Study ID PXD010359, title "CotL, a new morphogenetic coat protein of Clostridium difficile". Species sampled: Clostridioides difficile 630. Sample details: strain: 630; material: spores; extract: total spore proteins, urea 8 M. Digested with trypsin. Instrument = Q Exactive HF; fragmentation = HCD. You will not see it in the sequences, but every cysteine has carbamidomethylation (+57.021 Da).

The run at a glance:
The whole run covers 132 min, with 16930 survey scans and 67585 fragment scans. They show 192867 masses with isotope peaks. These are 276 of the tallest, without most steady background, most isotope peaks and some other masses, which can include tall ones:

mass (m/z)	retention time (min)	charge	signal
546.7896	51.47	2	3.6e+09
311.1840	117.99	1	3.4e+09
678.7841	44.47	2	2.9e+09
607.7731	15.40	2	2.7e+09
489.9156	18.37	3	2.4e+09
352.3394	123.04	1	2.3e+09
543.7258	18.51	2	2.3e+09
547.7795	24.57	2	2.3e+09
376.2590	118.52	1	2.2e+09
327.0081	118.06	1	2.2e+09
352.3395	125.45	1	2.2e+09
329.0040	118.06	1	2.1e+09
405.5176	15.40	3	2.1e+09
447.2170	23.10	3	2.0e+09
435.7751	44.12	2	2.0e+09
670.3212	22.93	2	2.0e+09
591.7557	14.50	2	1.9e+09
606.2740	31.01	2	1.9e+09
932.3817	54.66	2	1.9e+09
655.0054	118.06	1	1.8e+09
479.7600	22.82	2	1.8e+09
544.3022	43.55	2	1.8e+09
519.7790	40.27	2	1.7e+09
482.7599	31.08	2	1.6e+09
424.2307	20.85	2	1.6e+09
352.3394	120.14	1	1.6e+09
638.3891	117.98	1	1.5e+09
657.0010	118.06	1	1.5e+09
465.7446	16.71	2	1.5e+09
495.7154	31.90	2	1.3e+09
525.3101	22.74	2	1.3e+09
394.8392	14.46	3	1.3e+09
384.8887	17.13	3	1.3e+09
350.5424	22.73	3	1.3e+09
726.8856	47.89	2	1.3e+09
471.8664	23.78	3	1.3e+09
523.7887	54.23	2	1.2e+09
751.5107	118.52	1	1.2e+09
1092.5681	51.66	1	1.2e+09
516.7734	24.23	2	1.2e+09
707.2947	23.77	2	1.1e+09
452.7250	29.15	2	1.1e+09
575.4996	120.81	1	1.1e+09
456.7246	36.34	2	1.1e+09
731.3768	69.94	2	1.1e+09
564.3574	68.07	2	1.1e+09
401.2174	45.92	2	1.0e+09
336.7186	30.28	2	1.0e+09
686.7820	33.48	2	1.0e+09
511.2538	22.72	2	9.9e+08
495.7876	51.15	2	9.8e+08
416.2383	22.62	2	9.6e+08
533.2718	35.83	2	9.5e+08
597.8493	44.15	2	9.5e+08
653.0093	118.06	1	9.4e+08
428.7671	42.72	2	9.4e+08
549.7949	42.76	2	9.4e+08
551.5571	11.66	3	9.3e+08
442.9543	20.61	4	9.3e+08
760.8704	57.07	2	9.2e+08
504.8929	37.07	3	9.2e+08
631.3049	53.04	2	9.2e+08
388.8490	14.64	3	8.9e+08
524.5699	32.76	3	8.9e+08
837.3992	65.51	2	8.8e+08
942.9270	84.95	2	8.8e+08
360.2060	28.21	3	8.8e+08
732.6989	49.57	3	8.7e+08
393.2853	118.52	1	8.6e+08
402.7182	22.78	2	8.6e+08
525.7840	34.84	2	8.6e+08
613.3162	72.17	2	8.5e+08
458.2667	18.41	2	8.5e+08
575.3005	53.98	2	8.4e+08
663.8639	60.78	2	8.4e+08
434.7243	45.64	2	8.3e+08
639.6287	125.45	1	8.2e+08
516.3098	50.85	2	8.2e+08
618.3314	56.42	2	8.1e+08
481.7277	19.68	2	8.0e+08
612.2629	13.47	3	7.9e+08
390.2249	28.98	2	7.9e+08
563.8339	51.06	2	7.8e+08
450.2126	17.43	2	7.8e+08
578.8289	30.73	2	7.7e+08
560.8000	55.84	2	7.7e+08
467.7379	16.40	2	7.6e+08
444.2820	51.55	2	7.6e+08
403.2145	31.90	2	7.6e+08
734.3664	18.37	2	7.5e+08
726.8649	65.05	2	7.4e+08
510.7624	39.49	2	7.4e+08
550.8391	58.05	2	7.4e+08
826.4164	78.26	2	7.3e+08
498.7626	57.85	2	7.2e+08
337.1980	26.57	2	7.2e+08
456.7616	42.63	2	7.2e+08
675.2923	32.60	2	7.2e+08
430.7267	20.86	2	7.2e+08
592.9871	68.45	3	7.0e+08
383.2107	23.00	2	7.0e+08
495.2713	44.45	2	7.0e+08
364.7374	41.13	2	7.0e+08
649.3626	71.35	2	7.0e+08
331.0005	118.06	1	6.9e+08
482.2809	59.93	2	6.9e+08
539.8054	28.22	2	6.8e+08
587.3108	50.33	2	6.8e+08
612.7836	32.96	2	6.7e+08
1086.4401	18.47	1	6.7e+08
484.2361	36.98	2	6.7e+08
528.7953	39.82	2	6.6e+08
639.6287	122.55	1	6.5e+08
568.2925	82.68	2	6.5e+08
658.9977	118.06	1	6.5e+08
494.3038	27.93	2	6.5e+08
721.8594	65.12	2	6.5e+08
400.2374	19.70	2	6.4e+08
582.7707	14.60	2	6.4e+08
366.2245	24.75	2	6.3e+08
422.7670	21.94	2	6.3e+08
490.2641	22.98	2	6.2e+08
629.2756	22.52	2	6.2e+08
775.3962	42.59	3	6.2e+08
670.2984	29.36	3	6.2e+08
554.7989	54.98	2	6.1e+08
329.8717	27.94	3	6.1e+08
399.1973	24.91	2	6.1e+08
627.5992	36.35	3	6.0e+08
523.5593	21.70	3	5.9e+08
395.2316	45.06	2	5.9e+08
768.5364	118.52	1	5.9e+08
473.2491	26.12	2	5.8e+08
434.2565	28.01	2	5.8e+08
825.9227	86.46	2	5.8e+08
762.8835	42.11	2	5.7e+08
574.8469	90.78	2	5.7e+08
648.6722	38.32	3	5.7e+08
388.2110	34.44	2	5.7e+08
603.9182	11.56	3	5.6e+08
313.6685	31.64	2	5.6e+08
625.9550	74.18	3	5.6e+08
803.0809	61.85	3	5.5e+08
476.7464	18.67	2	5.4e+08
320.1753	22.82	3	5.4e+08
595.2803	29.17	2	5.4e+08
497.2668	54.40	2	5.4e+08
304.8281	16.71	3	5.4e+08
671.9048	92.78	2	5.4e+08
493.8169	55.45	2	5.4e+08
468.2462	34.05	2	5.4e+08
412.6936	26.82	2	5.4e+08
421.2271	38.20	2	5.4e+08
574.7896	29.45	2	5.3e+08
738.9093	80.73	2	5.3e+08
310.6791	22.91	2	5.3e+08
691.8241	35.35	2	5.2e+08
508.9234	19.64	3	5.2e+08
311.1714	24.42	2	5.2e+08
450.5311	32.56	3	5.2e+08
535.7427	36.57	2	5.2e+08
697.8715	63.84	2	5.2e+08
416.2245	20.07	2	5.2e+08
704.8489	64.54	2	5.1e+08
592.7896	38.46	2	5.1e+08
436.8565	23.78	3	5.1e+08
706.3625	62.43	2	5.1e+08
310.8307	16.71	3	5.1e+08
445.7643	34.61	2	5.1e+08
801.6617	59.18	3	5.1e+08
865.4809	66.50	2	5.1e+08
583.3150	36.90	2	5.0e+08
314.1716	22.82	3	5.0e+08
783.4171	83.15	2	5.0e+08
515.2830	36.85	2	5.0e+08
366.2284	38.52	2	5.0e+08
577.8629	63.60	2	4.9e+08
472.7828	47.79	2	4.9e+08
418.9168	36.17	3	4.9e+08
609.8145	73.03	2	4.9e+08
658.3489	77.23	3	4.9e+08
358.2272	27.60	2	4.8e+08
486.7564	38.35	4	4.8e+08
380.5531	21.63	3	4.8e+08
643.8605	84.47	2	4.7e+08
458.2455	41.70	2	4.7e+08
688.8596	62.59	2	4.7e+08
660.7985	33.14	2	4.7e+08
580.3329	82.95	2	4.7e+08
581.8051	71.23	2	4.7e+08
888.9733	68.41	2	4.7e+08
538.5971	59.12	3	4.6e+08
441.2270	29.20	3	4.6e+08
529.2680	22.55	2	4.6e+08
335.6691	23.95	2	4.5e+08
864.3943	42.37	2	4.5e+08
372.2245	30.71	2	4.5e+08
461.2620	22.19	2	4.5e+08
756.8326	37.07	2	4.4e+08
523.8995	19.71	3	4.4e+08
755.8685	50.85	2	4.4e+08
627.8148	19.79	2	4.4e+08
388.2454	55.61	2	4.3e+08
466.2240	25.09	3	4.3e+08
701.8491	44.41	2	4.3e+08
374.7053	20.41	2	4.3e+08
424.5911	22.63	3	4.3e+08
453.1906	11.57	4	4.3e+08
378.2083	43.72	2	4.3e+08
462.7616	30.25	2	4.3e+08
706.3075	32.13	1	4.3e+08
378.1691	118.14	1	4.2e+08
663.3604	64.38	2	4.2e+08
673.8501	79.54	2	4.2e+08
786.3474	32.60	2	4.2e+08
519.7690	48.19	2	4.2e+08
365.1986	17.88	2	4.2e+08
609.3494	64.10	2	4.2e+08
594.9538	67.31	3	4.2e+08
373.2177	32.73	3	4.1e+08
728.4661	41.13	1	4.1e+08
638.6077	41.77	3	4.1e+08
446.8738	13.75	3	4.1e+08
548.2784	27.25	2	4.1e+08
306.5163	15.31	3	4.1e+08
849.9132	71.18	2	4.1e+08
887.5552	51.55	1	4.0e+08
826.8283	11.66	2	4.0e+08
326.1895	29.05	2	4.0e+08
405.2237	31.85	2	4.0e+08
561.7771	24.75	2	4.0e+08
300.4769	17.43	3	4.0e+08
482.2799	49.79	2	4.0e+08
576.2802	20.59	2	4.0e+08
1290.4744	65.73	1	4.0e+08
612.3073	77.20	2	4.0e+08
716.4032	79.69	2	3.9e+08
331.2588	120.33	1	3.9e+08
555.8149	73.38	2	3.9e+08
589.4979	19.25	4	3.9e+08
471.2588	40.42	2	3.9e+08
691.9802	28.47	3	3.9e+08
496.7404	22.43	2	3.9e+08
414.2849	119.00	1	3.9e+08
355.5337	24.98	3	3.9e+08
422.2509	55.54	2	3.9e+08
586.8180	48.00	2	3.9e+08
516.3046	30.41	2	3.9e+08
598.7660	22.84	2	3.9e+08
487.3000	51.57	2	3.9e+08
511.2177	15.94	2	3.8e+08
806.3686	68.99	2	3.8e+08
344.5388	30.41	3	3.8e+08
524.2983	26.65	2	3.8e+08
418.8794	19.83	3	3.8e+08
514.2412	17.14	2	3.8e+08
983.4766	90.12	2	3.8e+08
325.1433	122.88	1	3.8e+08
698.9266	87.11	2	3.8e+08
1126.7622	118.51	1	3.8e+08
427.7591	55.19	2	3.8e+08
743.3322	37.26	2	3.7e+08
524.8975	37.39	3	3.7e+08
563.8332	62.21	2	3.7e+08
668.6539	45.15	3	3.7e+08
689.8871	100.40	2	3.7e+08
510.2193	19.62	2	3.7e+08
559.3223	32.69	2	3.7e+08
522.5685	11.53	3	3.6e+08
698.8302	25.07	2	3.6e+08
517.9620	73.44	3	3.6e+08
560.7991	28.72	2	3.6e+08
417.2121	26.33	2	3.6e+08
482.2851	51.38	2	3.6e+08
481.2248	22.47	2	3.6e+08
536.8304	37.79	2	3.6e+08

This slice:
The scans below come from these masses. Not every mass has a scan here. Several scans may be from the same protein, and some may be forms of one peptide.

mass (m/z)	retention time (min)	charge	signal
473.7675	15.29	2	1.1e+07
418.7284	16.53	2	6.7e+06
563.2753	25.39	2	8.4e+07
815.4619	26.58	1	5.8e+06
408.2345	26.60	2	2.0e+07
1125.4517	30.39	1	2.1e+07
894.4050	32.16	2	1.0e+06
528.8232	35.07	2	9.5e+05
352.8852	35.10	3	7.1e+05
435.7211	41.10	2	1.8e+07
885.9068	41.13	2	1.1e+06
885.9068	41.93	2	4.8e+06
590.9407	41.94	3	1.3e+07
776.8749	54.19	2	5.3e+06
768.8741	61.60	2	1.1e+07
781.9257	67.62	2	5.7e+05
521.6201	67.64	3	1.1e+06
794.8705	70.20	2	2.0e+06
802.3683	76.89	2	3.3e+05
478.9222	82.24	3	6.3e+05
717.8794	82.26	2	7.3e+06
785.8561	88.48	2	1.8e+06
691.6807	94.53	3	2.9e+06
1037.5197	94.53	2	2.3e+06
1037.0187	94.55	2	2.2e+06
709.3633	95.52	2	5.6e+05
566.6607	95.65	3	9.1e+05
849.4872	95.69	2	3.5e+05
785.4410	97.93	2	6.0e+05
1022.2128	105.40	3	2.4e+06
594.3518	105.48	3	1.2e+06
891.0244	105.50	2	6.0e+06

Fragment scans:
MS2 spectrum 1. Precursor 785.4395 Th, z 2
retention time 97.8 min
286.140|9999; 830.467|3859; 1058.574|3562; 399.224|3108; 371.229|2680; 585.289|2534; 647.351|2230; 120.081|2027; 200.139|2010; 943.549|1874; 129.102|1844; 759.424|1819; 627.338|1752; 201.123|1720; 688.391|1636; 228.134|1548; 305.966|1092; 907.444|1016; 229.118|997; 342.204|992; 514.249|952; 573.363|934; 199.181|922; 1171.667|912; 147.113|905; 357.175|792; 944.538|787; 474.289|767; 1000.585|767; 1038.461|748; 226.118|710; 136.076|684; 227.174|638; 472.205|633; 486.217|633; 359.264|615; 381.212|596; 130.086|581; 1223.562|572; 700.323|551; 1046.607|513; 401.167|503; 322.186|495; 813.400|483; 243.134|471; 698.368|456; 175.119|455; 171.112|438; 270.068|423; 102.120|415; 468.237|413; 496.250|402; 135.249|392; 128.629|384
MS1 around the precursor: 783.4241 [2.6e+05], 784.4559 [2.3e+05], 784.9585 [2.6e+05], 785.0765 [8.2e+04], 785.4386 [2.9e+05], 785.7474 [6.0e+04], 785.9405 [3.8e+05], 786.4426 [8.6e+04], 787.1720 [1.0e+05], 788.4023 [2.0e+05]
Peak assignments: [(147.113, "y1+"), (359.264, "y3+"), (474.289, "y4+"), (573.363, "y5+"), (688.391, "y6+"), (759.424, "y7+"), (830.467, "y8+"), (943.549, "y9+"), (1058.574, "y10+"), (1171.667, "y11+"), (171.112, "b2+"), (286.140, "b3+"), (399.224, "b4+"), (627.338, "b6+"), (129.102, "y1-H2O+"), (130.086, "y1-NH3+"), (381.212, "b4-H2O+"), (371.229, "a4+"), (199.181, "internal LL-CO"), (201.123, "internal DL-CO"), (227.174, "internal LL"), (229.118, "internal DL"), (342.204, "internal DLL"), (357.175, "internal AADV"), (401.167, "internal ADVD")]
Best candidate: IGDLLDIAADVDIVK (0.99)

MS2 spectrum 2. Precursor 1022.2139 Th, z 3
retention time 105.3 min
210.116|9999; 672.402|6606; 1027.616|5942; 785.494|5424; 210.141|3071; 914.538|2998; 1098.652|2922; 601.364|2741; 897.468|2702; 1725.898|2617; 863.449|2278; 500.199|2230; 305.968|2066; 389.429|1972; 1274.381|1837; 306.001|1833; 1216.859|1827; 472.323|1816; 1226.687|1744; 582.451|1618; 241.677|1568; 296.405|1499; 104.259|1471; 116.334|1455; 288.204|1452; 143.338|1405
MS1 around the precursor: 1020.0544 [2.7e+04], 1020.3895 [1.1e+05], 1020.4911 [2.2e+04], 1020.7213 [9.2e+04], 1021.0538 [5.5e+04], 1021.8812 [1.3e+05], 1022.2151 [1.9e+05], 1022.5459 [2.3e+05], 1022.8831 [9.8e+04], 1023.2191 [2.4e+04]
Peak assignments: [(288.204, "y2+"), (472.323, "y4+"), (601.364, "y5+"), (672.402, "y6+"), (785.494, "y7+"), (914.538, "y8+"), (1027.616, "y9+"), (1098.652, "y10+"), (1725.898, "y16+"), (863.449, "y16++"), (897.468, "b9+"), (500.199, "internal PDTGE")]
Best candidate: ALGVDVDNLIISQPDTGEQALEIAEALIR at M+1 (0.90)

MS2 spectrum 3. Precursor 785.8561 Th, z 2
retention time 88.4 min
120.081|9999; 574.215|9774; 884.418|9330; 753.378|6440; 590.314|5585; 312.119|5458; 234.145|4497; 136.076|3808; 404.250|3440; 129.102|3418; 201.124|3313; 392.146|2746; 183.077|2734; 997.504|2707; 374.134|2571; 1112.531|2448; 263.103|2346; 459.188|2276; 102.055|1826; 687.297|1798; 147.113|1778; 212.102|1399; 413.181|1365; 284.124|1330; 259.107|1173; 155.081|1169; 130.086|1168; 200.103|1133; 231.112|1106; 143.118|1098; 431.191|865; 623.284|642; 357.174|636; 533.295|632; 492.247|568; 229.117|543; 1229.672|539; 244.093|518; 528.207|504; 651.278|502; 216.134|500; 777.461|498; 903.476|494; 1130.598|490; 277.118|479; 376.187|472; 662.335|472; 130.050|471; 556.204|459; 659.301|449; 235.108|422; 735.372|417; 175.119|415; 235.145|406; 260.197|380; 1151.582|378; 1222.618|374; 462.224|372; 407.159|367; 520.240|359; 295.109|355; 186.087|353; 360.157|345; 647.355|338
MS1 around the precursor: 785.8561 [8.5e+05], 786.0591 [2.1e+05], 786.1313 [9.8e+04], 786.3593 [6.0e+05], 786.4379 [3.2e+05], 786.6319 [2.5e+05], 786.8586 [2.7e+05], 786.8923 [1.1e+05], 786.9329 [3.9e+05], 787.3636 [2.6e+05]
Peak assignments: [(147.113, "y1+"), (234.145, "y2+"), (404.250, "y4+"), (533.295, "y5+"), (590.314, "y6+"), (753.378, "y7+"), (884.418, "y8+"), (997.504, "y9+"), (1112.531, "y10+"), (183.077, "b2+"), (312.119, "b3+"), (459.188, "b4+"), (574.215, "b5+"), (687.297, "b6+"), (129.102, "y1-H2O+"), (130.086, "y1-NH3+"), (216.134, "y2-H2O+"), (735.372, "y7-H2O+"), (556.204, "b5-H2O+"), (155.081, "a2+"), (284.124, "a3+"), (431.191, "a4+"), (659.301, "a6+"), (201.124, "internal IS"), (229.117, "internal DI"), (235.108, "internal FD-CO"), (244.093, "internal GEG"), (259.107, "internal EF-H2O"), (263.103, "internal FD"), (277.118, "internal EF"), (295.109, "internal MY"), (357.174, "internal GEGI"), (360.157, "internal DIM"), (374.134, "internal EFD-H2O"), (376.187, "internal FDI"), (392.146, "internal EFD"), (407.159, "internal YGEG"), (102.055, "imm(E)"), (120.081, "imm(F)"), (136.076, "imm(Y)")]
Best candidate: [-17.0265]-QAEFDIMYGEGISK (0.99)

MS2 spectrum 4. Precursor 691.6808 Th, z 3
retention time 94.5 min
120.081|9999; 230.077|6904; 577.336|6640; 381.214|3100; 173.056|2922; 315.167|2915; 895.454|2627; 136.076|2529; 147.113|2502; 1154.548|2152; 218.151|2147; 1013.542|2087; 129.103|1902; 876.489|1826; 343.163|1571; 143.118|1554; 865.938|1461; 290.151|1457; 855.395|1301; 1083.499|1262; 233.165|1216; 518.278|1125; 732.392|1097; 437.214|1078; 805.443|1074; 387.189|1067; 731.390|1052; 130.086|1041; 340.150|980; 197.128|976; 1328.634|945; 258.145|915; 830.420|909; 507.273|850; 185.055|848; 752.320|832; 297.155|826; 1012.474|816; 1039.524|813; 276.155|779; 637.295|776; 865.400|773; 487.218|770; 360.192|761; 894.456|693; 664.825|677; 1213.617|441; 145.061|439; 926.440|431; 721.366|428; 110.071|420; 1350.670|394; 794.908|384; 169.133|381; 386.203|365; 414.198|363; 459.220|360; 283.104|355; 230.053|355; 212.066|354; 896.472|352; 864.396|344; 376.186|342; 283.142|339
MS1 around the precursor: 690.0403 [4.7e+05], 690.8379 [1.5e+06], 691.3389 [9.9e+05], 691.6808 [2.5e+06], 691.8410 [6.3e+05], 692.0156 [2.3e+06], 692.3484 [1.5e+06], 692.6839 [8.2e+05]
Peak assignments: [(147.113, "y1+"), (218.151, "y2+"), (381.214, "y3+"), (577.336, "y5+"), (805.443, "y7+"), (876.489, "y8+"), (1013.542, "y9+"), (507.273, "y9++"), (1213.617, "y11+"), (1328.634, "y12+"), (664.825, "y12++"), (721.366, "y13++"), (794.908, "y14++"), (830.420, "y15++"), (865.938, "y16++"), (173.056, "b2+"), (230.077, "b3+"), (343.163, "b4+"), (414.198, "b5+"), (129.103, "y1-H2O+"), (130.086, "y1-NH3+"), (212.066, "b3-H2O+"), (145.061, "a2+"), (315.167, "a4+"), (386.203, "a5+"), (169.133, "internal PV-CO"), (197.128, "internal PV"), (290.151, "internal AAF"), (360.192, "internal PVY"), (376.186, "internal FID"), (437.214, "internal HALD"), (110.071, "imm(H)"), (120.081, "imm(F)"), (136.076, "imm(Y)")]
Best candidate: DGGIAAFIDAEHALDPVYAK (0.99)

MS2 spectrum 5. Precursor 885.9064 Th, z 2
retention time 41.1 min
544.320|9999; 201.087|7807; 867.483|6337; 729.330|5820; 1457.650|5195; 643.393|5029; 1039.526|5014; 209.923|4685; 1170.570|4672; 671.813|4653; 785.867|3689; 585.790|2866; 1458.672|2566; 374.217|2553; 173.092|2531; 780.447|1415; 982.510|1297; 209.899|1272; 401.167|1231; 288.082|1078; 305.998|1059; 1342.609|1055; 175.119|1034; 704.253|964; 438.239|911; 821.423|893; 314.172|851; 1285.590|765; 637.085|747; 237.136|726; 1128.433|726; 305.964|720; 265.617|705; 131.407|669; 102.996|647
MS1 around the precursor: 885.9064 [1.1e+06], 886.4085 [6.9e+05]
Peak assignments: [(175.119, "y1+"), (374.217, "y3+"), (544.320, "y5+"), (643.393, "y6+"), (780.447, "y7+"), (867.483, "y8+"), (982.510, "y9+"), (1039.526, "y10+"), (1170.570, "y11+"), (585.790, "y11++"), (1285.590, "y12+"), (1342.609, "y13+"), (671.813, "y13++"), (1457.650, "y14+"), (729.330, "y14++"), (785.867, "y15++"), (201.087, "b2+"), (314.172, "b3+"), (1128.433, "b11+"), (173.092, "a2+"), (237.136, "internal HV"), (288.082, "internal DGD"), (401.167, "internal IDGD")]
Best candidate: AEIDGDMGDSHVGLQAR (0.99)

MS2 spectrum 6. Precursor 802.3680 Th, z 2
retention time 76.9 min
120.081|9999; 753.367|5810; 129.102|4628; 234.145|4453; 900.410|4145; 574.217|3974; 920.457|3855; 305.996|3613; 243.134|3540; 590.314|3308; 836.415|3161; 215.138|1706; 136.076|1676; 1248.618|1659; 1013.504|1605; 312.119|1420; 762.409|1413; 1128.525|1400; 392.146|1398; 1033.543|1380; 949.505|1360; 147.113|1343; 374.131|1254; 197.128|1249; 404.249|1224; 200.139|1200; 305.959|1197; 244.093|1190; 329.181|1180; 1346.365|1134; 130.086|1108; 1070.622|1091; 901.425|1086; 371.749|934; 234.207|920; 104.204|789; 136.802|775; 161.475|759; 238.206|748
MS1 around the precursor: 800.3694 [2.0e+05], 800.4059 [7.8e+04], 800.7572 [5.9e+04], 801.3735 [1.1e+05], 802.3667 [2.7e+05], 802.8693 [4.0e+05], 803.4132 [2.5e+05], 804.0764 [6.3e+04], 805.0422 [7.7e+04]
Compared with scan 3, the neutral mass is about 33.02 Da heavier. Shared peaks include scan 3's y1+, y2+, y4+, y6+ and y7+.
Peak assignments: [(147.113, "y1+"), (234.145, "y2+"), (404.249, "y4+"), (590.314, "y6+"), (753.367, "y7+"), (900.410, "y8+"), (1013.504, "y9+"), (1128.525, "y10+"), (129.102, "y1-H2O+"), (130.086, "y1-NH3+"), (836.415, "y8-CH4SO+"), (949.505, "y9-CH4SO+"), (312.119, "b3-NH3+"), (574.217, "b5-NH3+"), (244.093, "internal GEG"), (392.146, "internal EFD"), (120.081, "imm(F)"), (136.076, "imm(Y)")]
Best candidate: QAEFDIM[+15.9949]YGEGISK (0.99)

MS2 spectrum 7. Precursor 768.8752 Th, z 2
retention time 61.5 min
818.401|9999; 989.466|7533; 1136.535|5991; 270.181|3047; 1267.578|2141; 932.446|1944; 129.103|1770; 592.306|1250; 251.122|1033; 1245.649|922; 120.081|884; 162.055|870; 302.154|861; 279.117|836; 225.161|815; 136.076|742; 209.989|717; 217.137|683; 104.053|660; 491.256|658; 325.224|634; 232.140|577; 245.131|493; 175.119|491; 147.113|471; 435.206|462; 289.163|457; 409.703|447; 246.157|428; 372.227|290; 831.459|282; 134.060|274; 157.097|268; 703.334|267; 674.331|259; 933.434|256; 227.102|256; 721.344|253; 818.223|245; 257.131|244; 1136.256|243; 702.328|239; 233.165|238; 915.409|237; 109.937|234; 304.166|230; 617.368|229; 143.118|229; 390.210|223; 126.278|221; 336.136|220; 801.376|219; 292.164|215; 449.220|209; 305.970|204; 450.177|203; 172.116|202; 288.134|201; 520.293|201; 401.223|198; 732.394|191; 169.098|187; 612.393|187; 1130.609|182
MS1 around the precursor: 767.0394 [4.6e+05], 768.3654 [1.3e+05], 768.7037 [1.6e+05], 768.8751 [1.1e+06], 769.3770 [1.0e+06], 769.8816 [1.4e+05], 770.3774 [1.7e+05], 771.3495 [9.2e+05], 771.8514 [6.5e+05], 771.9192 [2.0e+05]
Peak assignments: [(175.119, "y1+"), (232.140, "y2+"), (289.163, "y3+"), (390.210, "y4+"), (491.256, "y5+"), (592.306, "y6+"), (721.344, "y7+"), (818.401, "y8+"), (409.703, "y8++"), (932.446, "y9+"), (989.466, "y10+"), (1136.535, "y11+"), (1267.578, "y12+"), (157.097, "b2+"), (270.181, "b3+"), (401.223, "b4+"), (703.334, "y7-H2O+"), (801.376, "y8-NH3+"), (915.409, "y9-NH3+"), (702.328, "b7-NH3+"), (129.103, "a2+"), (217.137, "internal IM-CO"), (227.102, "internal PE"), (245.131, "internal IM"), (251.122, "internal MF-CO"), (279.117, "internal MF"), (302.154, "internal GIM"), (336.136, "internal MFG"), (449.220, "internal GIMF"), (104.053, "imm(M)"), (120.081, "imm(F)")]
Best candidate: VGIMFGNPETTTGGR (0.99)

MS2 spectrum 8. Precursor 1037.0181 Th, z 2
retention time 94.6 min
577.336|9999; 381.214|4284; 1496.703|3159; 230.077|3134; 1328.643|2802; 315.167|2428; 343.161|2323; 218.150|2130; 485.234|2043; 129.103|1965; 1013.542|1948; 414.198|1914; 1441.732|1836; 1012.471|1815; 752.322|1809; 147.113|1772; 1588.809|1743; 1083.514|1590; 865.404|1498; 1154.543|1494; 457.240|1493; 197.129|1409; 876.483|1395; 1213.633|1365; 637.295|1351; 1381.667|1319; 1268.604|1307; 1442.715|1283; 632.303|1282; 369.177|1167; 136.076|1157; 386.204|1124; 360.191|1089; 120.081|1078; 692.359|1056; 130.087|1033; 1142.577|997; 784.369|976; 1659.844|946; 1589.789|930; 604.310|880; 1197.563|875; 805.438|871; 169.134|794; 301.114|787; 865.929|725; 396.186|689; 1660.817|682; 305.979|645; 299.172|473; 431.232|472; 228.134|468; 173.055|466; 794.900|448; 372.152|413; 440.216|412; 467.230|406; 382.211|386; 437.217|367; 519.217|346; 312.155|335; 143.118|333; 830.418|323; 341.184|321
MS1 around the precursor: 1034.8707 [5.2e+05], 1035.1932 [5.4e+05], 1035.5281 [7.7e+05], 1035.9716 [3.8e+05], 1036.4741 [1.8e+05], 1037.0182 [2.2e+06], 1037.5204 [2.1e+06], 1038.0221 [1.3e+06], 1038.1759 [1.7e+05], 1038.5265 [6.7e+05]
Same neutral mass as scan 4, at another charge and at about the same time. Shared peaks include scan 4's y7+, y8+, y9+, y11+, y12+, y14++, y15++ and y16++.
Peak assignments: [(147.113, "y1+"), (218.150, "y2+"), (381.214, "y3+"), (577.336, "y5+"), (692.359, "y6+"), (805.438, "y7+"), (876.483, "y8+"), (1013.542, "y9+"), (1142.577, "y10+"), (1213.633, "y11+"), (1328.643, "y12+"), (1441.732, "y13+"), (1588.809, "y14+"), (794.900, "y14++"), (1659.844, "y15+"), (830.418, "y15++"), (865.929, "y16++"), (173.055, "b2+"), (230.077, "b3+"), (343.161, "b4+"), (414.198, "b5+"), (485.234, "b6+"), (632.303, "b7+"), (1197.563, "b12+"), (1268.604, "b13+"), (1381.667, "b14+"), (1496.703, "b15+"), (129.103, "y1-H2O+"), (130.087, "y1-NH3+"), (396.186, "b5-H2O+"), (467.230, "b6-H2O+"), (315.167, "a4+"), (386.204, "a5+"), (457.240, "a6+"), (604.310, "a7+"), (169.134, "internal PV-CO"), (197.129, "internal PV"), (228.134, "internal GGI"), (299.172, "internal GGIA"), (312.155, "internal DPV"), (360.191, "internal PVY"), (431.232, "internal PVYA"), (437.217, "internal HALD"), (120.081, "imm(F)"), (136.076, "imm(Y)")]
Best candidate: DGGIAAFIDAEHALDPVYAK (0.99)

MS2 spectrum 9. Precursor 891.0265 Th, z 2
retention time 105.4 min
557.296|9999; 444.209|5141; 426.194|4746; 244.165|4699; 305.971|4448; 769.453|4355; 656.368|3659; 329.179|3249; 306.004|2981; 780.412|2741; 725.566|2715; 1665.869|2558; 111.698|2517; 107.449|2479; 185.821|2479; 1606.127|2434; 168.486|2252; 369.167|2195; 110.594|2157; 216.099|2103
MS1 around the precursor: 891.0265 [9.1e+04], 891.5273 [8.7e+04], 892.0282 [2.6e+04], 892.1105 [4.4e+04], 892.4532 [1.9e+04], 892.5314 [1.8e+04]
Peak assignments: [(244.165, "y2+"), (216.099, "b3+"), (329.179, "b4+"), (444.209, "b5+"), (557.296, "b6+"), (769.453, "b8+"), (426.194, "b5-H2O+")]
Best candidate: SGAIDIIVIDSVAALVPK (0.90)

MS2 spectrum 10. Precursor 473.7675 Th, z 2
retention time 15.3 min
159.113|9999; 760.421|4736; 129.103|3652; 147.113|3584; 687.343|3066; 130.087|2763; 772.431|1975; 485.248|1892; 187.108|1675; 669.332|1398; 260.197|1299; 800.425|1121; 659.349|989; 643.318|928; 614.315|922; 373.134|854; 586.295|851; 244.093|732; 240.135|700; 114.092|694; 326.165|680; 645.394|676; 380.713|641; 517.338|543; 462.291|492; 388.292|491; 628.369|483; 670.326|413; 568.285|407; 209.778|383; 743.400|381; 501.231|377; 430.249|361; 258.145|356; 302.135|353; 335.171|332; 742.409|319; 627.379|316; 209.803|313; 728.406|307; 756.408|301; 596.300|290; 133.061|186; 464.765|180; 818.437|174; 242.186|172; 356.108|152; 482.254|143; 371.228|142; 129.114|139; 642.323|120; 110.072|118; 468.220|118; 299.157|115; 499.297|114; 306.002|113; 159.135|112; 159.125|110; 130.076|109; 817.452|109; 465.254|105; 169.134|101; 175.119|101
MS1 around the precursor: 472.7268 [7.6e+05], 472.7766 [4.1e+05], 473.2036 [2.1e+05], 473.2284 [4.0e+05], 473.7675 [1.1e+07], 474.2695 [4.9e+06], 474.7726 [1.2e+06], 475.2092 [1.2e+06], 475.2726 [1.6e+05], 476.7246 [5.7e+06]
Peak assignments: [(147.113, "y1+"), (260.197, "y2+"), (388.292, "y3+"), (517.338, "y4+"), (645.394, "y5+"), (760.421, "y6+"), (380.713, "y6++"), (430.249, "y7++"), (187.108, "b2+"), (302.135, "b3+"), (129.103, "y1-H2O+"), (130.087, "y1-NH3+"), (242.186, "y2-H2O+"), (627.379, "y5-H2O+"), (628.369, "y5-NH3+"), (742.409, "y6-H2O+"), (743.400, "y6-NH3+"), (159.113, "a2+"), (465.254, "precursor-NH3++"), (240.135, "internal EK-H2O"), (244.093, "internal DQ"), (258.145, "internal EK"), (371.228, "internal EKL"), (373.134, "internal DQE"), (501.231, "internal DQEK")]
Best candidate: SVDQEKLK (0.90)

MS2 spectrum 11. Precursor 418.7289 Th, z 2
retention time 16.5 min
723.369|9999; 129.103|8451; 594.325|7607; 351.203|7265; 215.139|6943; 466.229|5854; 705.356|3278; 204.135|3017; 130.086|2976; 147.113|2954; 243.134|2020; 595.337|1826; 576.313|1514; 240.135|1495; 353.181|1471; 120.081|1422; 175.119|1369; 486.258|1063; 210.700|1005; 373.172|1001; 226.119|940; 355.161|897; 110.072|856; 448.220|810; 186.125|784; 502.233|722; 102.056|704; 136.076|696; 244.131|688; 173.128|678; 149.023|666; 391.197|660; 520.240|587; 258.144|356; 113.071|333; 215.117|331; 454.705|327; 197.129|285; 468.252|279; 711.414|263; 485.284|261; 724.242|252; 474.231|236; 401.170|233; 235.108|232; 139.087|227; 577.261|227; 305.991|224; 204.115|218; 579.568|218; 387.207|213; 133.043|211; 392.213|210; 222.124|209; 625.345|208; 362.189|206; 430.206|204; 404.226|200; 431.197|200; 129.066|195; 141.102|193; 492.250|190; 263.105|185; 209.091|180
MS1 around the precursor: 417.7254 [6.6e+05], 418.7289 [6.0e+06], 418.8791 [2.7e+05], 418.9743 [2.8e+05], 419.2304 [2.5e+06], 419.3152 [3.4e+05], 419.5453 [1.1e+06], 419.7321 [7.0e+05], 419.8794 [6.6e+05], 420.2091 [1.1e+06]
Peak assignments: [(147.113, "y1+"), (204.135, "y2+"), (351.203, "y3+"), (466.229, "y4+"), (594.325, "y5+"), (723.369, "y6+"), (362.189, "y6++"), (243.134, "b2+"), (486.258, "b4+"), (129.103, "y1-H2O+"), (130.086, "y1-NH3+"), (186.125, "y2-H2O+"), (448.220, "y4-H2O+"), (576.313, "y5-H2O+"), (705.356, "y6-H2O+"), (353.181, "y6-H2O++"), (215.139, "a2+"), (235.108, "internal DF-CO"), (240.135, "internal EK-H2O"), (244.131, "internal KD"), (258.144, "internal EK"), (263.105, "internal DF"), (355.161, "internal EKD-H2O"), (373.172, "internal EKD"), (391.197, "internal KDF"), (520.240, "internal EKDF"), (102.056, "imm(E)"), (120.081, "imm(F)")]
Best candidate: IEKDFGK (0.99)

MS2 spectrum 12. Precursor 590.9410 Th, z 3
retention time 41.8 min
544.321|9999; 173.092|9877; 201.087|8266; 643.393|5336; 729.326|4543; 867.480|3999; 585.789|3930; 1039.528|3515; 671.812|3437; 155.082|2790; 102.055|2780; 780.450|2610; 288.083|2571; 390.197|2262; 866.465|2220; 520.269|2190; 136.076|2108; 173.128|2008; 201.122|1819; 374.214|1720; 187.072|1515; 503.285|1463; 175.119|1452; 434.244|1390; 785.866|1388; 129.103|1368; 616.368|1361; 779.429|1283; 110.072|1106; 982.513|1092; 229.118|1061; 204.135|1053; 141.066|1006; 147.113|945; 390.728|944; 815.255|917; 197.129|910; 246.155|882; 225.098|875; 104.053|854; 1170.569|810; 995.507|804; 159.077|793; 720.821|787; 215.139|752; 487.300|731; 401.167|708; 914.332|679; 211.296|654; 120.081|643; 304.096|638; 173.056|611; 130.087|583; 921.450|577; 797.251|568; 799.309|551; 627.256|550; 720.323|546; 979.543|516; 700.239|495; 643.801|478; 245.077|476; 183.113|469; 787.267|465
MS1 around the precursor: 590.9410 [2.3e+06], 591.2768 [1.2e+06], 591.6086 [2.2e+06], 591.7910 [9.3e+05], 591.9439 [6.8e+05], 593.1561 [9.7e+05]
The same neutral mass as scan 5, at another charge. Shared peaks include scan 5's y8+, y9+, y10+, y11+, y11++, y13++, y14++ and y15++.
Peak assignments: [(175.119, "y1+"), (246.155, "y2+"), (374.214, "y3+"), (487.300, "y4+"), (544.321, "y5+"), (643.393, "y6+"), (780.450, "y7+"), (390.728, "y7++"), (867.480, "y8+"), (434.244, "y8++"), (982.513, "y9+"), (1039.528, "y10+"), (520.269, "y10++"), (1170.569, "y11+"), (585.789, "y11++"), (671.812, "y13++"), (729.326, "y14++"), (785.866, "y15++"), (201.087, "b2+"), (720.323, "y14-H2O++"), (173.092, "a2+"), (173.056, "internal DG"), (201.122, "internal ID-CO"), (225.098, "internal SH"), (229.118, "internal ID"), (288.083, "internal DGD"), (304.096, "internal GDM"), (401.167, "internal IDGD"), (102.055, "imm(E)"), (104.053, "imm(M)"), (110.072, "imm(H)"), (720.821, "y14-H2O++ isotope")]
Best candidate: AEIDGDMGDSHVGLQAR (0.99)
Another precursor seems to contribute: ADESYLIGEGK/2 at m/z 591.29, with y1+ 147.113, b2+ 187.072, y2+ 204.135, y4+ 390.197, y5+ 503.285, y6+ 616.368, y7+ 779.429, y8+ 866.465, y9+ 995.507

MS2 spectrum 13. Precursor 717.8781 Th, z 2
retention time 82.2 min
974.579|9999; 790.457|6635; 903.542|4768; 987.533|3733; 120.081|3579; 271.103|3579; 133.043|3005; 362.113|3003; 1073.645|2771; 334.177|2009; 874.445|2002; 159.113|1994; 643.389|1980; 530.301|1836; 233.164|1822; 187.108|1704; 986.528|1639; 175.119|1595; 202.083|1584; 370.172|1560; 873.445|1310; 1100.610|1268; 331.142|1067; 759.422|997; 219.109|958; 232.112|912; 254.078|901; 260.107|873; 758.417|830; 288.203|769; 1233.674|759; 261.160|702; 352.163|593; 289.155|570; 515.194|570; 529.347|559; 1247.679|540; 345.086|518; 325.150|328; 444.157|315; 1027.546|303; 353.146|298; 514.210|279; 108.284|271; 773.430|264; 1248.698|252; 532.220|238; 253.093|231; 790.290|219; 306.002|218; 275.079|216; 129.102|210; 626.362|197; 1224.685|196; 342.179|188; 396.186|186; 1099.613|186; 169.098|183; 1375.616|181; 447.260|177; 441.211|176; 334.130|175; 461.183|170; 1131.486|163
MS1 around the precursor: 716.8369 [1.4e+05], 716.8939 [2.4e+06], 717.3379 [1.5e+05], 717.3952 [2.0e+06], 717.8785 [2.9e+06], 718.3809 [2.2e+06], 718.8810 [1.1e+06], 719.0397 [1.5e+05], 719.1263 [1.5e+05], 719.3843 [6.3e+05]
Peak assignments: [(175.119, "y1+"), (288.203, "y2+"), (530.301, "y4+"), (643.389, "y5+"), (790.457, "y6+"), (903.542, "y7+"), (974.579, "y8+"), (1073.645, "y9+"), (1233.674, "y10+"), (202.083, "b2+"), (362.113, "b3+"), (461.183, "b4+"), (532.220, "b5+"), (626.362, "y5-NH3+"), (773.430, "y6-NH3+"), (345.086, "b3-NH3+"), (444.157, "b4-NH3+"), (514.210, "b5-H2O+"), (515.194, "b5-NH3+"), (232.112, "internal CV-CO"), (233.164, "internal IF-CO"), (260.107, "internal CV"), (261.160, "internal IF"), (275.079, "internal NC"), (331.142, "internal CVA"), (120.081, "imm(F)"), (133.043, "imm(C(cam))")]
Best candidate: SNCVAIFINQLR (0.99)

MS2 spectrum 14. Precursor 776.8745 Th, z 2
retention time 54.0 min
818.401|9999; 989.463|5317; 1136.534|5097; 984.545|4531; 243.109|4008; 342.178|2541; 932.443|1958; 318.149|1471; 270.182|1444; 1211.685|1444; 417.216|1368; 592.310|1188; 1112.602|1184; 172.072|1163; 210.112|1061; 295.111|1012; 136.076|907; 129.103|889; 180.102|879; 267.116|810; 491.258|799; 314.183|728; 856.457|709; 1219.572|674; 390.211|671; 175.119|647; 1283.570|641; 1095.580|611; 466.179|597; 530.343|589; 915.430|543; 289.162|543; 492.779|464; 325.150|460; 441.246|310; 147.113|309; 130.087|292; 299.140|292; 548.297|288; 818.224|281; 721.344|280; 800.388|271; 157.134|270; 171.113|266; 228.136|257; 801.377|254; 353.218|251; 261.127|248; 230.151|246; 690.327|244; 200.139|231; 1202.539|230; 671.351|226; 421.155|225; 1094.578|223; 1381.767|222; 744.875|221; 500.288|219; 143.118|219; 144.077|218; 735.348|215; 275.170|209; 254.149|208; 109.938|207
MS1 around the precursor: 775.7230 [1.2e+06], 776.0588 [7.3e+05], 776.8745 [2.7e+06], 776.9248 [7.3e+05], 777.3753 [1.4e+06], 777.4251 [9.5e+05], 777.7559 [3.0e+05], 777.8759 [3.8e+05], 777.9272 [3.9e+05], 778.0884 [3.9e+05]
Compared with scan 7, the neutral mass is about 16.00 Da heavier. Recurring here: scan 7's y4+, y5+, y6+, y7+, y8+, y9+, y10+ and y11+. Moved by the same mass: scan 7's b4+ to 417.216, y12+ to 1283.570.
Peak assignments: [(175.119, "y1+"), (289.162, "y3+"), (390.211, "y4+"), (491.258, "y5+"), (592.310, "y6+"), (721.344, "y7+"), (818.401, "y8+"), (932.443, "y9+"), (989.463, "y10+"), (1136.534, "y11+"), (1283.570, "y12+"), (270.182, "b3+"), (417.216, "b4+"), (735.348, "b7+"), (800.388, "y8-H2O+"), (801.377, "y8-NH3+"), (1219.572, "y12-CH4SO+"), (353.218, "b4-CH4SO+"), (500.288, "b5-CH4SO+"), (671.351, "b7-CH4SO+"), (129.103, "a2+"), (744.875, "precursor-CH4SO++"), (143.118, "internal GI-CO"), (144.077, "internal GN-CO"), (171.113, "internal GI"), (172.072, "internal GN"), (261.127, "internal IM[+15.9949]"), (267.116, "internal M[+15.9949]F-CO"), (295.111, "internal M[+15.9949]F"), (318.149, "internal GIM[+15.9949]"), (466.179, "internal M[+15.9949]FGN")]
Best candidate: VGIM[+15.9949]FGNPETTTGGR (0.99)

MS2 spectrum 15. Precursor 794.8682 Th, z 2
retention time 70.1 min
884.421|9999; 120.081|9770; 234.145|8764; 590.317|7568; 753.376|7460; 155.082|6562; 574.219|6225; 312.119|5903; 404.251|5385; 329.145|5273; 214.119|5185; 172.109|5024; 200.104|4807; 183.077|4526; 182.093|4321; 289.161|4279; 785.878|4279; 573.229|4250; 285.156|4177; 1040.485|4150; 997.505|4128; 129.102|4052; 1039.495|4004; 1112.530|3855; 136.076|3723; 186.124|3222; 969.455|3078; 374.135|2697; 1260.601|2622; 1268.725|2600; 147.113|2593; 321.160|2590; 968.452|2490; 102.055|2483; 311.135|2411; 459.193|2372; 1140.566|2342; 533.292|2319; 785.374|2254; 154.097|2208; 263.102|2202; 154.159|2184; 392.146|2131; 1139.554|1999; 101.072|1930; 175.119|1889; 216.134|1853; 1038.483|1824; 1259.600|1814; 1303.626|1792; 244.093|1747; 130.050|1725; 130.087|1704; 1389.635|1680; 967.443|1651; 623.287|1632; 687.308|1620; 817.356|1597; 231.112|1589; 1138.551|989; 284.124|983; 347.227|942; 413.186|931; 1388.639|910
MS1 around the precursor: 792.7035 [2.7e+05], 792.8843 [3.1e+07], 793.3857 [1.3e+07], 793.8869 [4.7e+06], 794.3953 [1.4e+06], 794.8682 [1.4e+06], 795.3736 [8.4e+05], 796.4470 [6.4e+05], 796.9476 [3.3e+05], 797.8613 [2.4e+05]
Peak assignments: [(147.113, "y1+"), (234.145, "y2+"), (347.227, "y3+"), (404.251, "y4+"), (533.292, "y5+"), (590.317, "y6+"), (753.376, "y7+"), (884.421, "y8+"), (997.505, "y9+"), (1112.530, "y10+"), (1259.600, "y11+"), (1388.639, "y12+"), (200.104, "b2+"), (329.145, "b3+"), (129.102, "y1-H2O+"), (130.087, "y1-NH3+"), (216.134, "y2-H2O+"), (182.093, "b2-H2O+"), (183.077, "b2-NH3+"), (311.135, "b3-H2O+"), (312.119, "b3-NH3+"), (459.193, "b4-NH3+"), (573.229, "b5-H2O+"), (574.219, "b5-NH3+"), (817.356, "b7-H2O+"), (101.072, "a1+"), (172.109, "a2+"), (785.374, "precursor-H2O++"), (244.093, "internal GEG"), (263.102, "internal FD"), (374.135, "internal EFD-H2O"), (392.146, "internal EFD"), (102.055, "imm(E)"), (120.081, "imm(F)"), (136.076, "imm(Y)"), (785.878, "precursor-H2O++ isotope"), (1260.601, "y11+ isotope"), (1389.635, "y12+ isotope")]
Best candidate: QAEFDIMYGEGISK at M+1 (0.90)

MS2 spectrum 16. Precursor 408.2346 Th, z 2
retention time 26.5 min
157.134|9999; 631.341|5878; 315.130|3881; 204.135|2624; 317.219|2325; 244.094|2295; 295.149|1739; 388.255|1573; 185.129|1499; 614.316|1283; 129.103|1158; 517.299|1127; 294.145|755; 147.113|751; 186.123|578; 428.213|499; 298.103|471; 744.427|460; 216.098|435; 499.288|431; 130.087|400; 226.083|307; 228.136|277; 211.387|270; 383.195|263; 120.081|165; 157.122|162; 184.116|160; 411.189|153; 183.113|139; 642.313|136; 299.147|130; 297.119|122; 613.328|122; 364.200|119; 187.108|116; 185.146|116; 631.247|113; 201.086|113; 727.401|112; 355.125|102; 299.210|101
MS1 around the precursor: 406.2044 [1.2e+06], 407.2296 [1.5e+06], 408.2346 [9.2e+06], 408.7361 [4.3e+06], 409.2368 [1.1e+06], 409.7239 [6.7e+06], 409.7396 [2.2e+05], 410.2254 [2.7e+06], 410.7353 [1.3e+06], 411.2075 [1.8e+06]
Peak assignments: [(147.113, "y1+"), (204.135, "y2+"), (317.219, "y3+"), (388.255, "y4+"), (517.299, "y5+"), (631.341, "y6+"), (744.427, "y7+"), (185.129, "b2+"), (428.213, "b4+"), (129.103, "y1-H2O+"), (130.087, "y1-NH3+"), (186.123, "y2-H2O+"), (187.108, "y2-NH3+"), (299.210, "y3-H2O+"), (499.288, "y5-H2O+"), (613.328, "y6-H2O+"), (614.316, "y6-NH3+"), (727.401, "y7-NH3+"), (364.200, "y7-NH3++"), (411.189, "b4-NH3+"), (157.134, "a2+"), (201.086, "internal EA"), (216.098, "internal NE-CO"), (226.083, "internal NE-H2O"), (228.136, "internal LN"), (244.094, "internal NE"), (297.119, "internal NEA-H2O"), (315.130, "internal NEA")]
Best candidate: ALNEALGK (0.99)

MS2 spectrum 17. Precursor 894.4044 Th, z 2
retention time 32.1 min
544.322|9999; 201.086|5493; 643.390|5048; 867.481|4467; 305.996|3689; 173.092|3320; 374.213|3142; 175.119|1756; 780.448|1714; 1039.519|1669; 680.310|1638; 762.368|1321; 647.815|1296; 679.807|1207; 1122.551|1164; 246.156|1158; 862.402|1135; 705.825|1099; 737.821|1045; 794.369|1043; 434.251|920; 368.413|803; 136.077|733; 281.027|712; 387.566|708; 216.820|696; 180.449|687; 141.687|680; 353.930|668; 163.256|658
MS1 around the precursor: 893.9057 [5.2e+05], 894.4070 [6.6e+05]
Peak assignments: [(175.119, "y1+"), (246.156, "y2+"), (374.213, "y3+"), (544.322, "y5+"), (643.390, "y6+"), (780.448, "y7+"), (867.481, "y8+"), (434.251, "y8++"), (1039.519, "y10+"), (679.807, "y13++"), (201.086, "b2+"), (173.092, "a2+"), (680.310, "y13++ isotope")]
Best candidate: AEIDGDM[+15.9949]GDSHVGLQAR at M+1 (0.99)

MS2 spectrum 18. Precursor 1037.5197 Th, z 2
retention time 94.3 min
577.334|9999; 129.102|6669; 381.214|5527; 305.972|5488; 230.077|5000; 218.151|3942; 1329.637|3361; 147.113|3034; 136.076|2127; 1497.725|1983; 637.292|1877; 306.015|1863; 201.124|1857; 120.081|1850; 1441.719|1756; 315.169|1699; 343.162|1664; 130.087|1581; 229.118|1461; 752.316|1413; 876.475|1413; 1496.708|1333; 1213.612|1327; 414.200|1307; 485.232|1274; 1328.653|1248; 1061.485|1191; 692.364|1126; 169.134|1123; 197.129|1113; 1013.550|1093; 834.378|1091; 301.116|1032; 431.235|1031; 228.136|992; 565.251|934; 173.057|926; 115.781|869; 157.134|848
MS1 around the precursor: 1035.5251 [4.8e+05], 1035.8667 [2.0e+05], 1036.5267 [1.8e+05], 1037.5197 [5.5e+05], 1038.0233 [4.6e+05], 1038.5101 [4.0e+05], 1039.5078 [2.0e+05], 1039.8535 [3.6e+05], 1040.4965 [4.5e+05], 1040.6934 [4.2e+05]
Peak assignments: [(147.113, "y1+"), (218.151, "y2+"), (381.214, "y3+"), (577.334, "y5+"), (692.364, "y6+"), (876.475, "y8+"), (1013.550, "y9+"), (1213.612, "y11+"), (1328.653, "y12+"), (1441.719, "y13+"), (173.057, "b2+"), (230.077, "b3+"), (343.162, "b4+"), (414.200, "b5+"), (485.232, "b6+"), (1496.708, "b15+"), (129.102, "y1-H2O+"), (130.087, "y1-NH3+"), (201.124, "y2-NH3+"), (315.169, "a4+"), (169.134, "internal PV-CO"), (197.129, "internal PV"), (228.136, "internal GGI"), (229.118, "internal ID"), (120.081, "imm(F)"), (136.076, "imm(Y)")]
Best candidate: DGGIAAFIDAEHALDPVYAK at M+1 (0.99)

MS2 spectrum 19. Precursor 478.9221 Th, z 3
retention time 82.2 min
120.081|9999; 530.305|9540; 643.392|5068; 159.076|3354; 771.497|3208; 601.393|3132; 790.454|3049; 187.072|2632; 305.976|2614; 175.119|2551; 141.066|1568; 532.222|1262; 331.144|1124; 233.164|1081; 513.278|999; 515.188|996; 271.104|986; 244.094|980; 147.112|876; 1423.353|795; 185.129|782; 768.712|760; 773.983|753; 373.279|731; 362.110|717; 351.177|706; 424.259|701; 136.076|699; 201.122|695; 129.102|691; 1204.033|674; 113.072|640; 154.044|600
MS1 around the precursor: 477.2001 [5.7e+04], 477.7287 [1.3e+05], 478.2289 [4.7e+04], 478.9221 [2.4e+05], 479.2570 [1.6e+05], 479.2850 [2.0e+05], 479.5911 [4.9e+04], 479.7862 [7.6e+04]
The same neutral mass as scan 13, at another charge and at about the same time. Recurring here: scan 13's b3+, b5+, y1+, y4+, y5+ and y6+.
Peak assignments: [(175.119, "y1+"), (530.305, "y4+"), (643.392, "y5+"), (790.454, "y6+"), (362.110, "b3+"), (532.222, "b5+"), (513.278, "y4-NH3+"), (515.188, "b5-NH3+"), (185.129, "internal AI"), (331.144, "internal CVA"), (120.081, "imm(F)")]
Best candidate: SNCVAIFINQLR (0.99)

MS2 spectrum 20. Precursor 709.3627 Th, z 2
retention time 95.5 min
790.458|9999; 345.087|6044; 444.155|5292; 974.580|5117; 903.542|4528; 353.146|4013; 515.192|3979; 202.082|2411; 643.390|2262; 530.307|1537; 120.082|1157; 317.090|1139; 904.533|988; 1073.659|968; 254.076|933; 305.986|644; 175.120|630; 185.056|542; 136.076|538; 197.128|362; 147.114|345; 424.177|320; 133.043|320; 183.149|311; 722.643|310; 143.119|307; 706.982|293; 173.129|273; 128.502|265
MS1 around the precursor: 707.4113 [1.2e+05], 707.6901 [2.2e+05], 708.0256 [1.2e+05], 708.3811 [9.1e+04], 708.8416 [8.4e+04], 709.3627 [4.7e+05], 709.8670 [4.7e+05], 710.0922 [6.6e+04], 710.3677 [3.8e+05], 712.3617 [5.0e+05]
Against scan 13, the neutral mass is about 17.03 Da lighter. Shared peaks include that scan's y1+, y4+, y5+, y6+, y7+ and y8+. Shifted by that mass: scan 13's b2+ to 185.056, b3+ to 345.087, b4+ to 444.155, b5+ to 515.192.
Peak assignments: [(175.120, "y1+"), (530.307, "y4+"), (643.390, "y5+"), (790.458, "y6+"), (903.542, "y7+"), (974.580, "y8+"), (185.056, "b2+"), (345.087, "b3+"), (444.155, "b4+"), (515.192, "b5+"), (317.090, "a3+"), (120.082, "imm(F)"), (133.043, "imm(C(cam))")]
Best candidate: SN[-17.0265]CVAIFINQLR (0.75)

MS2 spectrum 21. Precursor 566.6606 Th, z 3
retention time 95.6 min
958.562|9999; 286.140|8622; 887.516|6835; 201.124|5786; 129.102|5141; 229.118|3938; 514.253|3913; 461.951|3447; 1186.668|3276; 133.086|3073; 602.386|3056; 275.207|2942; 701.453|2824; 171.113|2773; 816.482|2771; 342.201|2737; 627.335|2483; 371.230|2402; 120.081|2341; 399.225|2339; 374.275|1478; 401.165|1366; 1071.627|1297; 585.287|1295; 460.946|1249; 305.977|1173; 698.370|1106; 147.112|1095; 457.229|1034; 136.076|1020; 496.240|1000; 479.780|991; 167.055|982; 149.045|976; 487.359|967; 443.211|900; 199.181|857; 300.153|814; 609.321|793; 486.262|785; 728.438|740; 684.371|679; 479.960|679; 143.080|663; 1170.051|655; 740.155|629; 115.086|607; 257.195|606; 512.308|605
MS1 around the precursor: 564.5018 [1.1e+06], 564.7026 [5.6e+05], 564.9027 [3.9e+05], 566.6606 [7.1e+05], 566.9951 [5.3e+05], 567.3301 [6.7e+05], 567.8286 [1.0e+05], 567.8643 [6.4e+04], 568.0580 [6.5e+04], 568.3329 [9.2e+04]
Against scan 1, this peptide measures about 128.10 Da heavier. Recurring here: that scan's b2+, b3+, b4+, b6+ and y1+. Moved by the same mass: scan 1's y3+ to 487.359 (y4+ here), y4+ to 602.386 (y5+ here), y5+ to 701.453 (y6+ here), y6+ to 816.482 (y7+ here), y7+ to 887.516 (y8+ here).
Peak assignments: [(147.112, "y1+"), (275.207, "y2+"), (374.275, "y3+"), (487.359, "y4+"), (602.386, "y5+"), (701.453, "y6+"), (816.482, "y7+"), (887.516, "y8+"), (958.562, "y9+"), (479.780, "y9++"), (1071.627, "y10+"), (1186.668, "y11+"), (171.113, "b2+"), (286.140, "b3+"), (399.225, "b4+"), (512.308, "b5+"), (627.335, "b6+"), (129.102, "y1-H2O+"), (257.195, "y2-H2O+"), (609.321, "b6-H2O+"), (371.230, "a4+"), (115.086, "internal AA-CO"), (143.080, "internal AA"), (201.124, "internal DL-CO"), (229.118, "internal DL"), (300.153, "internal DIA"), (342.201, "internal DLL"), (401.165, "internal ADVD"), (443.211, "internal DVDI"), (457.229, "internal DLLD")]
Best candidate: IGDLLDIAADVDIVKK (0.99)

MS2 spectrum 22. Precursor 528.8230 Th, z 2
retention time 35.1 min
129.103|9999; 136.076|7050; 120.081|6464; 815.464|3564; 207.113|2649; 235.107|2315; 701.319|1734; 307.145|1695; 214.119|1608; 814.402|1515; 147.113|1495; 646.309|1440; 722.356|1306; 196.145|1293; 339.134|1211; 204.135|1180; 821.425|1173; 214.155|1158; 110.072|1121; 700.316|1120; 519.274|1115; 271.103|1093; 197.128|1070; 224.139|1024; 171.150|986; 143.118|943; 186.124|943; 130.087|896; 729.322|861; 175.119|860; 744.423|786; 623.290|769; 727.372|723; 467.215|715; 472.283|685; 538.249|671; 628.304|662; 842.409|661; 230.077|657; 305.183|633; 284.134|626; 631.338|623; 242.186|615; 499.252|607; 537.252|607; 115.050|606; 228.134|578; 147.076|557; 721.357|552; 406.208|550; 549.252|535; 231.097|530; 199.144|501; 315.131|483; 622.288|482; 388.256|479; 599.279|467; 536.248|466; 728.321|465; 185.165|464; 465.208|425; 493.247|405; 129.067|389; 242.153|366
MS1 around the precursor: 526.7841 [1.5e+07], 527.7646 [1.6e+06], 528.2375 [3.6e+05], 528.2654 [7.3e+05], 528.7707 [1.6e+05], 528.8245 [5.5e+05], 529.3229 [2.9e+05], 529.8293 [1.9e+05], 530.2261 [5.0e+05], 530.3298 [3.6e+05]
Compared with scan 16, the neutral mass is about 241.18 Da heavier. Recurring here: that scan's y1+, y2+, y4+, y6+ and y7+.
Peak assignments: [(147.113, "y1+"), (204.135, "y2+"), (388.256, "y4+"), (631.338, "y6+"), (744.423, "y7+"), (815.464, "y8+"), (472.283, "y9++"), (242.186, "b2+"), (129.103, "y1-H2O+"), (130.087, "y1-NH3+"), (186.124, "y2-H2O+")]
Best candidate: LKALNEALGK (0.90)

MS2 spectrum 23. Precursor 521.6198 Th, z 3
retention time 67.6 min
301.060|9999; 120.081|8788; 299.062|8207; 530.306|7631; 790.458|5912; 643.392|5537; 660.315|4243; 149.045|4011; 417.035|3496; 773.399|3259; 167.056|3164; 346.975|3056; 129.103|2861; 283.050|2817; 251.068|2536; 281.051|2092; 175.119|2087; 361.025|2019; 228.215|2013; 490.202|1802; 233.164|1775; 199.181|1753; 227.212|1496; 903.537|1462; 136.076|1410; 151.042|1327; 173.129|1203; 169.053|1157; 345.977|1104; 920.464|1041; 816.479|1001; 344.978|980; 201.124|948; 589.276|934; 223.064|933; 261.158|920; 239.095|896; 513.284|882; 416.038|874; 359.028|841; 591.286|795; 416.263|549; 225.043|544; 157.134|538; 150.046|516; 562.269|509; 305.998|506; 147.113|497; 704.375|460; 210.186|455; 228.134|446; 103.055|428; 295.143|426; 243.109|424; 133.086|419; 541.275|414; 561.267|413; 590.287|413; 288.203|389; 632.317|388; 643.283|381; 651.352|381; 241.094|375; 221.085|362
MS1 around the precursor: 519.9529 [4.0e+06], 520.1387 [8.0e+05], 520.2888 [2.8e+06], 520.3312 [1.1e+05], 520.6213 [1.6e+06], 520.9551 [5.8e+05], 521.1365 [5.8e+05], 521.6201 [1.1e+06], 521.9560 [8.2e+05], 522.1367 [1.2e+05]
Compared with scan 19, the neutral mass is about 128.09 Da heavier. Shared peaks include scan 19's y1+, y4+, y5+ and y6+. Moved by the same mass: that scan's b3+ to 490.202 (b4+ here), b5+ to 660.315 (b6+ here).
Peak assignments: [(175.119, "y1+"), (288.203, "y2+"), (416.263, "y3+"), (530.306, "y4+"), (643.392, "y5+"), (790.458, "y6+"), (903.537, "y7+"), (490.202, "b4+"), (589.276, "b5+"), (295.143, "b5++"), (660.315, "b6+"), (773.399, "b7+"), (920.464, "b8+"), (513.284, "y4-NH3+"), (643.283, "b6-NH3+"), (632.317, "a6+"), (120.081, "imm(F)")]
Best candidate: KSNCVAIFINQLR (0.99)

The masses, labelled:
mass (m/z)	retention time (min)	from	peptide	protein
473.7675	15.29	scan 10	SVDQEKLK	recA
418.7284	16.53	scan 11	IEKDFGK	recA
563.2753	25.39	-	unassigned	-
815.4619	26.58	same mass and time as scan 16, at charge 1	ALNEALGK	recA
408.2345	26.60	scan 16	ALNEALGK	recA
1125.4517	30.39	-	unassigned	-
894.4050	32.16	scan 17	AEIDGDM[+15.9949]GDSHVGLQAR at M+1	recA
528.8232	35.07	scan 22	LKALNEALGK	recA
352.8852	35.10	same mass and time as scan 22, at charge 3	LKALNEALGK	recA
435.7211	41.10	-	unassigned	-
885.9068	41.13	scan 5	AEIDGDMGDSHVGLQAR	recA
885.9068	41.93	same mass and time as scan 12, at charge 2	AEIDGDMGDSHVGLQAR	recA
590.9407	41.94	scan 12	AEIDGDMGDSHVGLQAR	recA
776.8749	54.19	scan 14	VGIM[+15.9949]FGNPETTTGGR	recA
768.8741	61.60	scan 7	VGIMFGNPETTTGGR	recA
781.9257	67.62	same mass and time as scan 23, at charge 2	KSNCVAIFINQLR	recA
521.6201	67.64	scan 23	KSNCVAIFINQLR	recA
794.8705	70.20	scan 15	QAEFDIMYGEGISK at M+1	recA
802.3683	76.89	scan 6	QAEFDIM[+15.9949]YGEGISK	recA
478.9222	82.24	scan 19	SNCVAIFINQLR	recA
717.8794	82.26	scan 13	SNCVAIFINQLR	recA
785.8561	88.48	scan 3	[-17.0265]-QAEFDIMYGEGISK	recA
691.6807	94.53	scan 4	DGGIAAFIDAEHALDPVYAK	recA
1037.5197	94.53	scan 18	DGGIAAFIDAEHALDPVYAK at M+1	recA
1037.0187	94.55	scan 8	DGGIAAFIDAEHALDPVYAK	recA
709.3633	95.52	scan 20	SN[-17.0265]CVAIFINQLR (uncertain)	recA, if the peptide is right
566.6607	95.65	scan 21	IGDLLDIAADVDIVKK	recA
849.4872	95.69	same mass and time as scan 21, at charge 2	IGDLLDIAADVDIVKK	recA
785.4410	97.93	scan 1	IGDLLDIAADVDIVK	recA
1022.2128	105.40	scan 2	ALGVDVDNLIISQPDTGEQALEIAEALIR at M+1	recA
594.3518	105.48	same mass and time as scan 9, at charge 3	SGAIDIIVIDSVAALVPK	recA
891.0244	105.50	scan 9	SGAIDIIVIDSVAALVPK	recA

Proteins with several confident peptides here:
- Scans 1, 2, 3, 4, 5, 6, 7, 8, 9, 10, 11, 12, 13, 14, 15, 16, 17, 18, 19, 21, 22 and 23: 14 peptides of Protein RecA (recA, Q18BJ4). These scans cover residues 2-24, 87-170, 185-197, 200-214 and 258-287 of its 348 residues. Scan 20 may belong here too.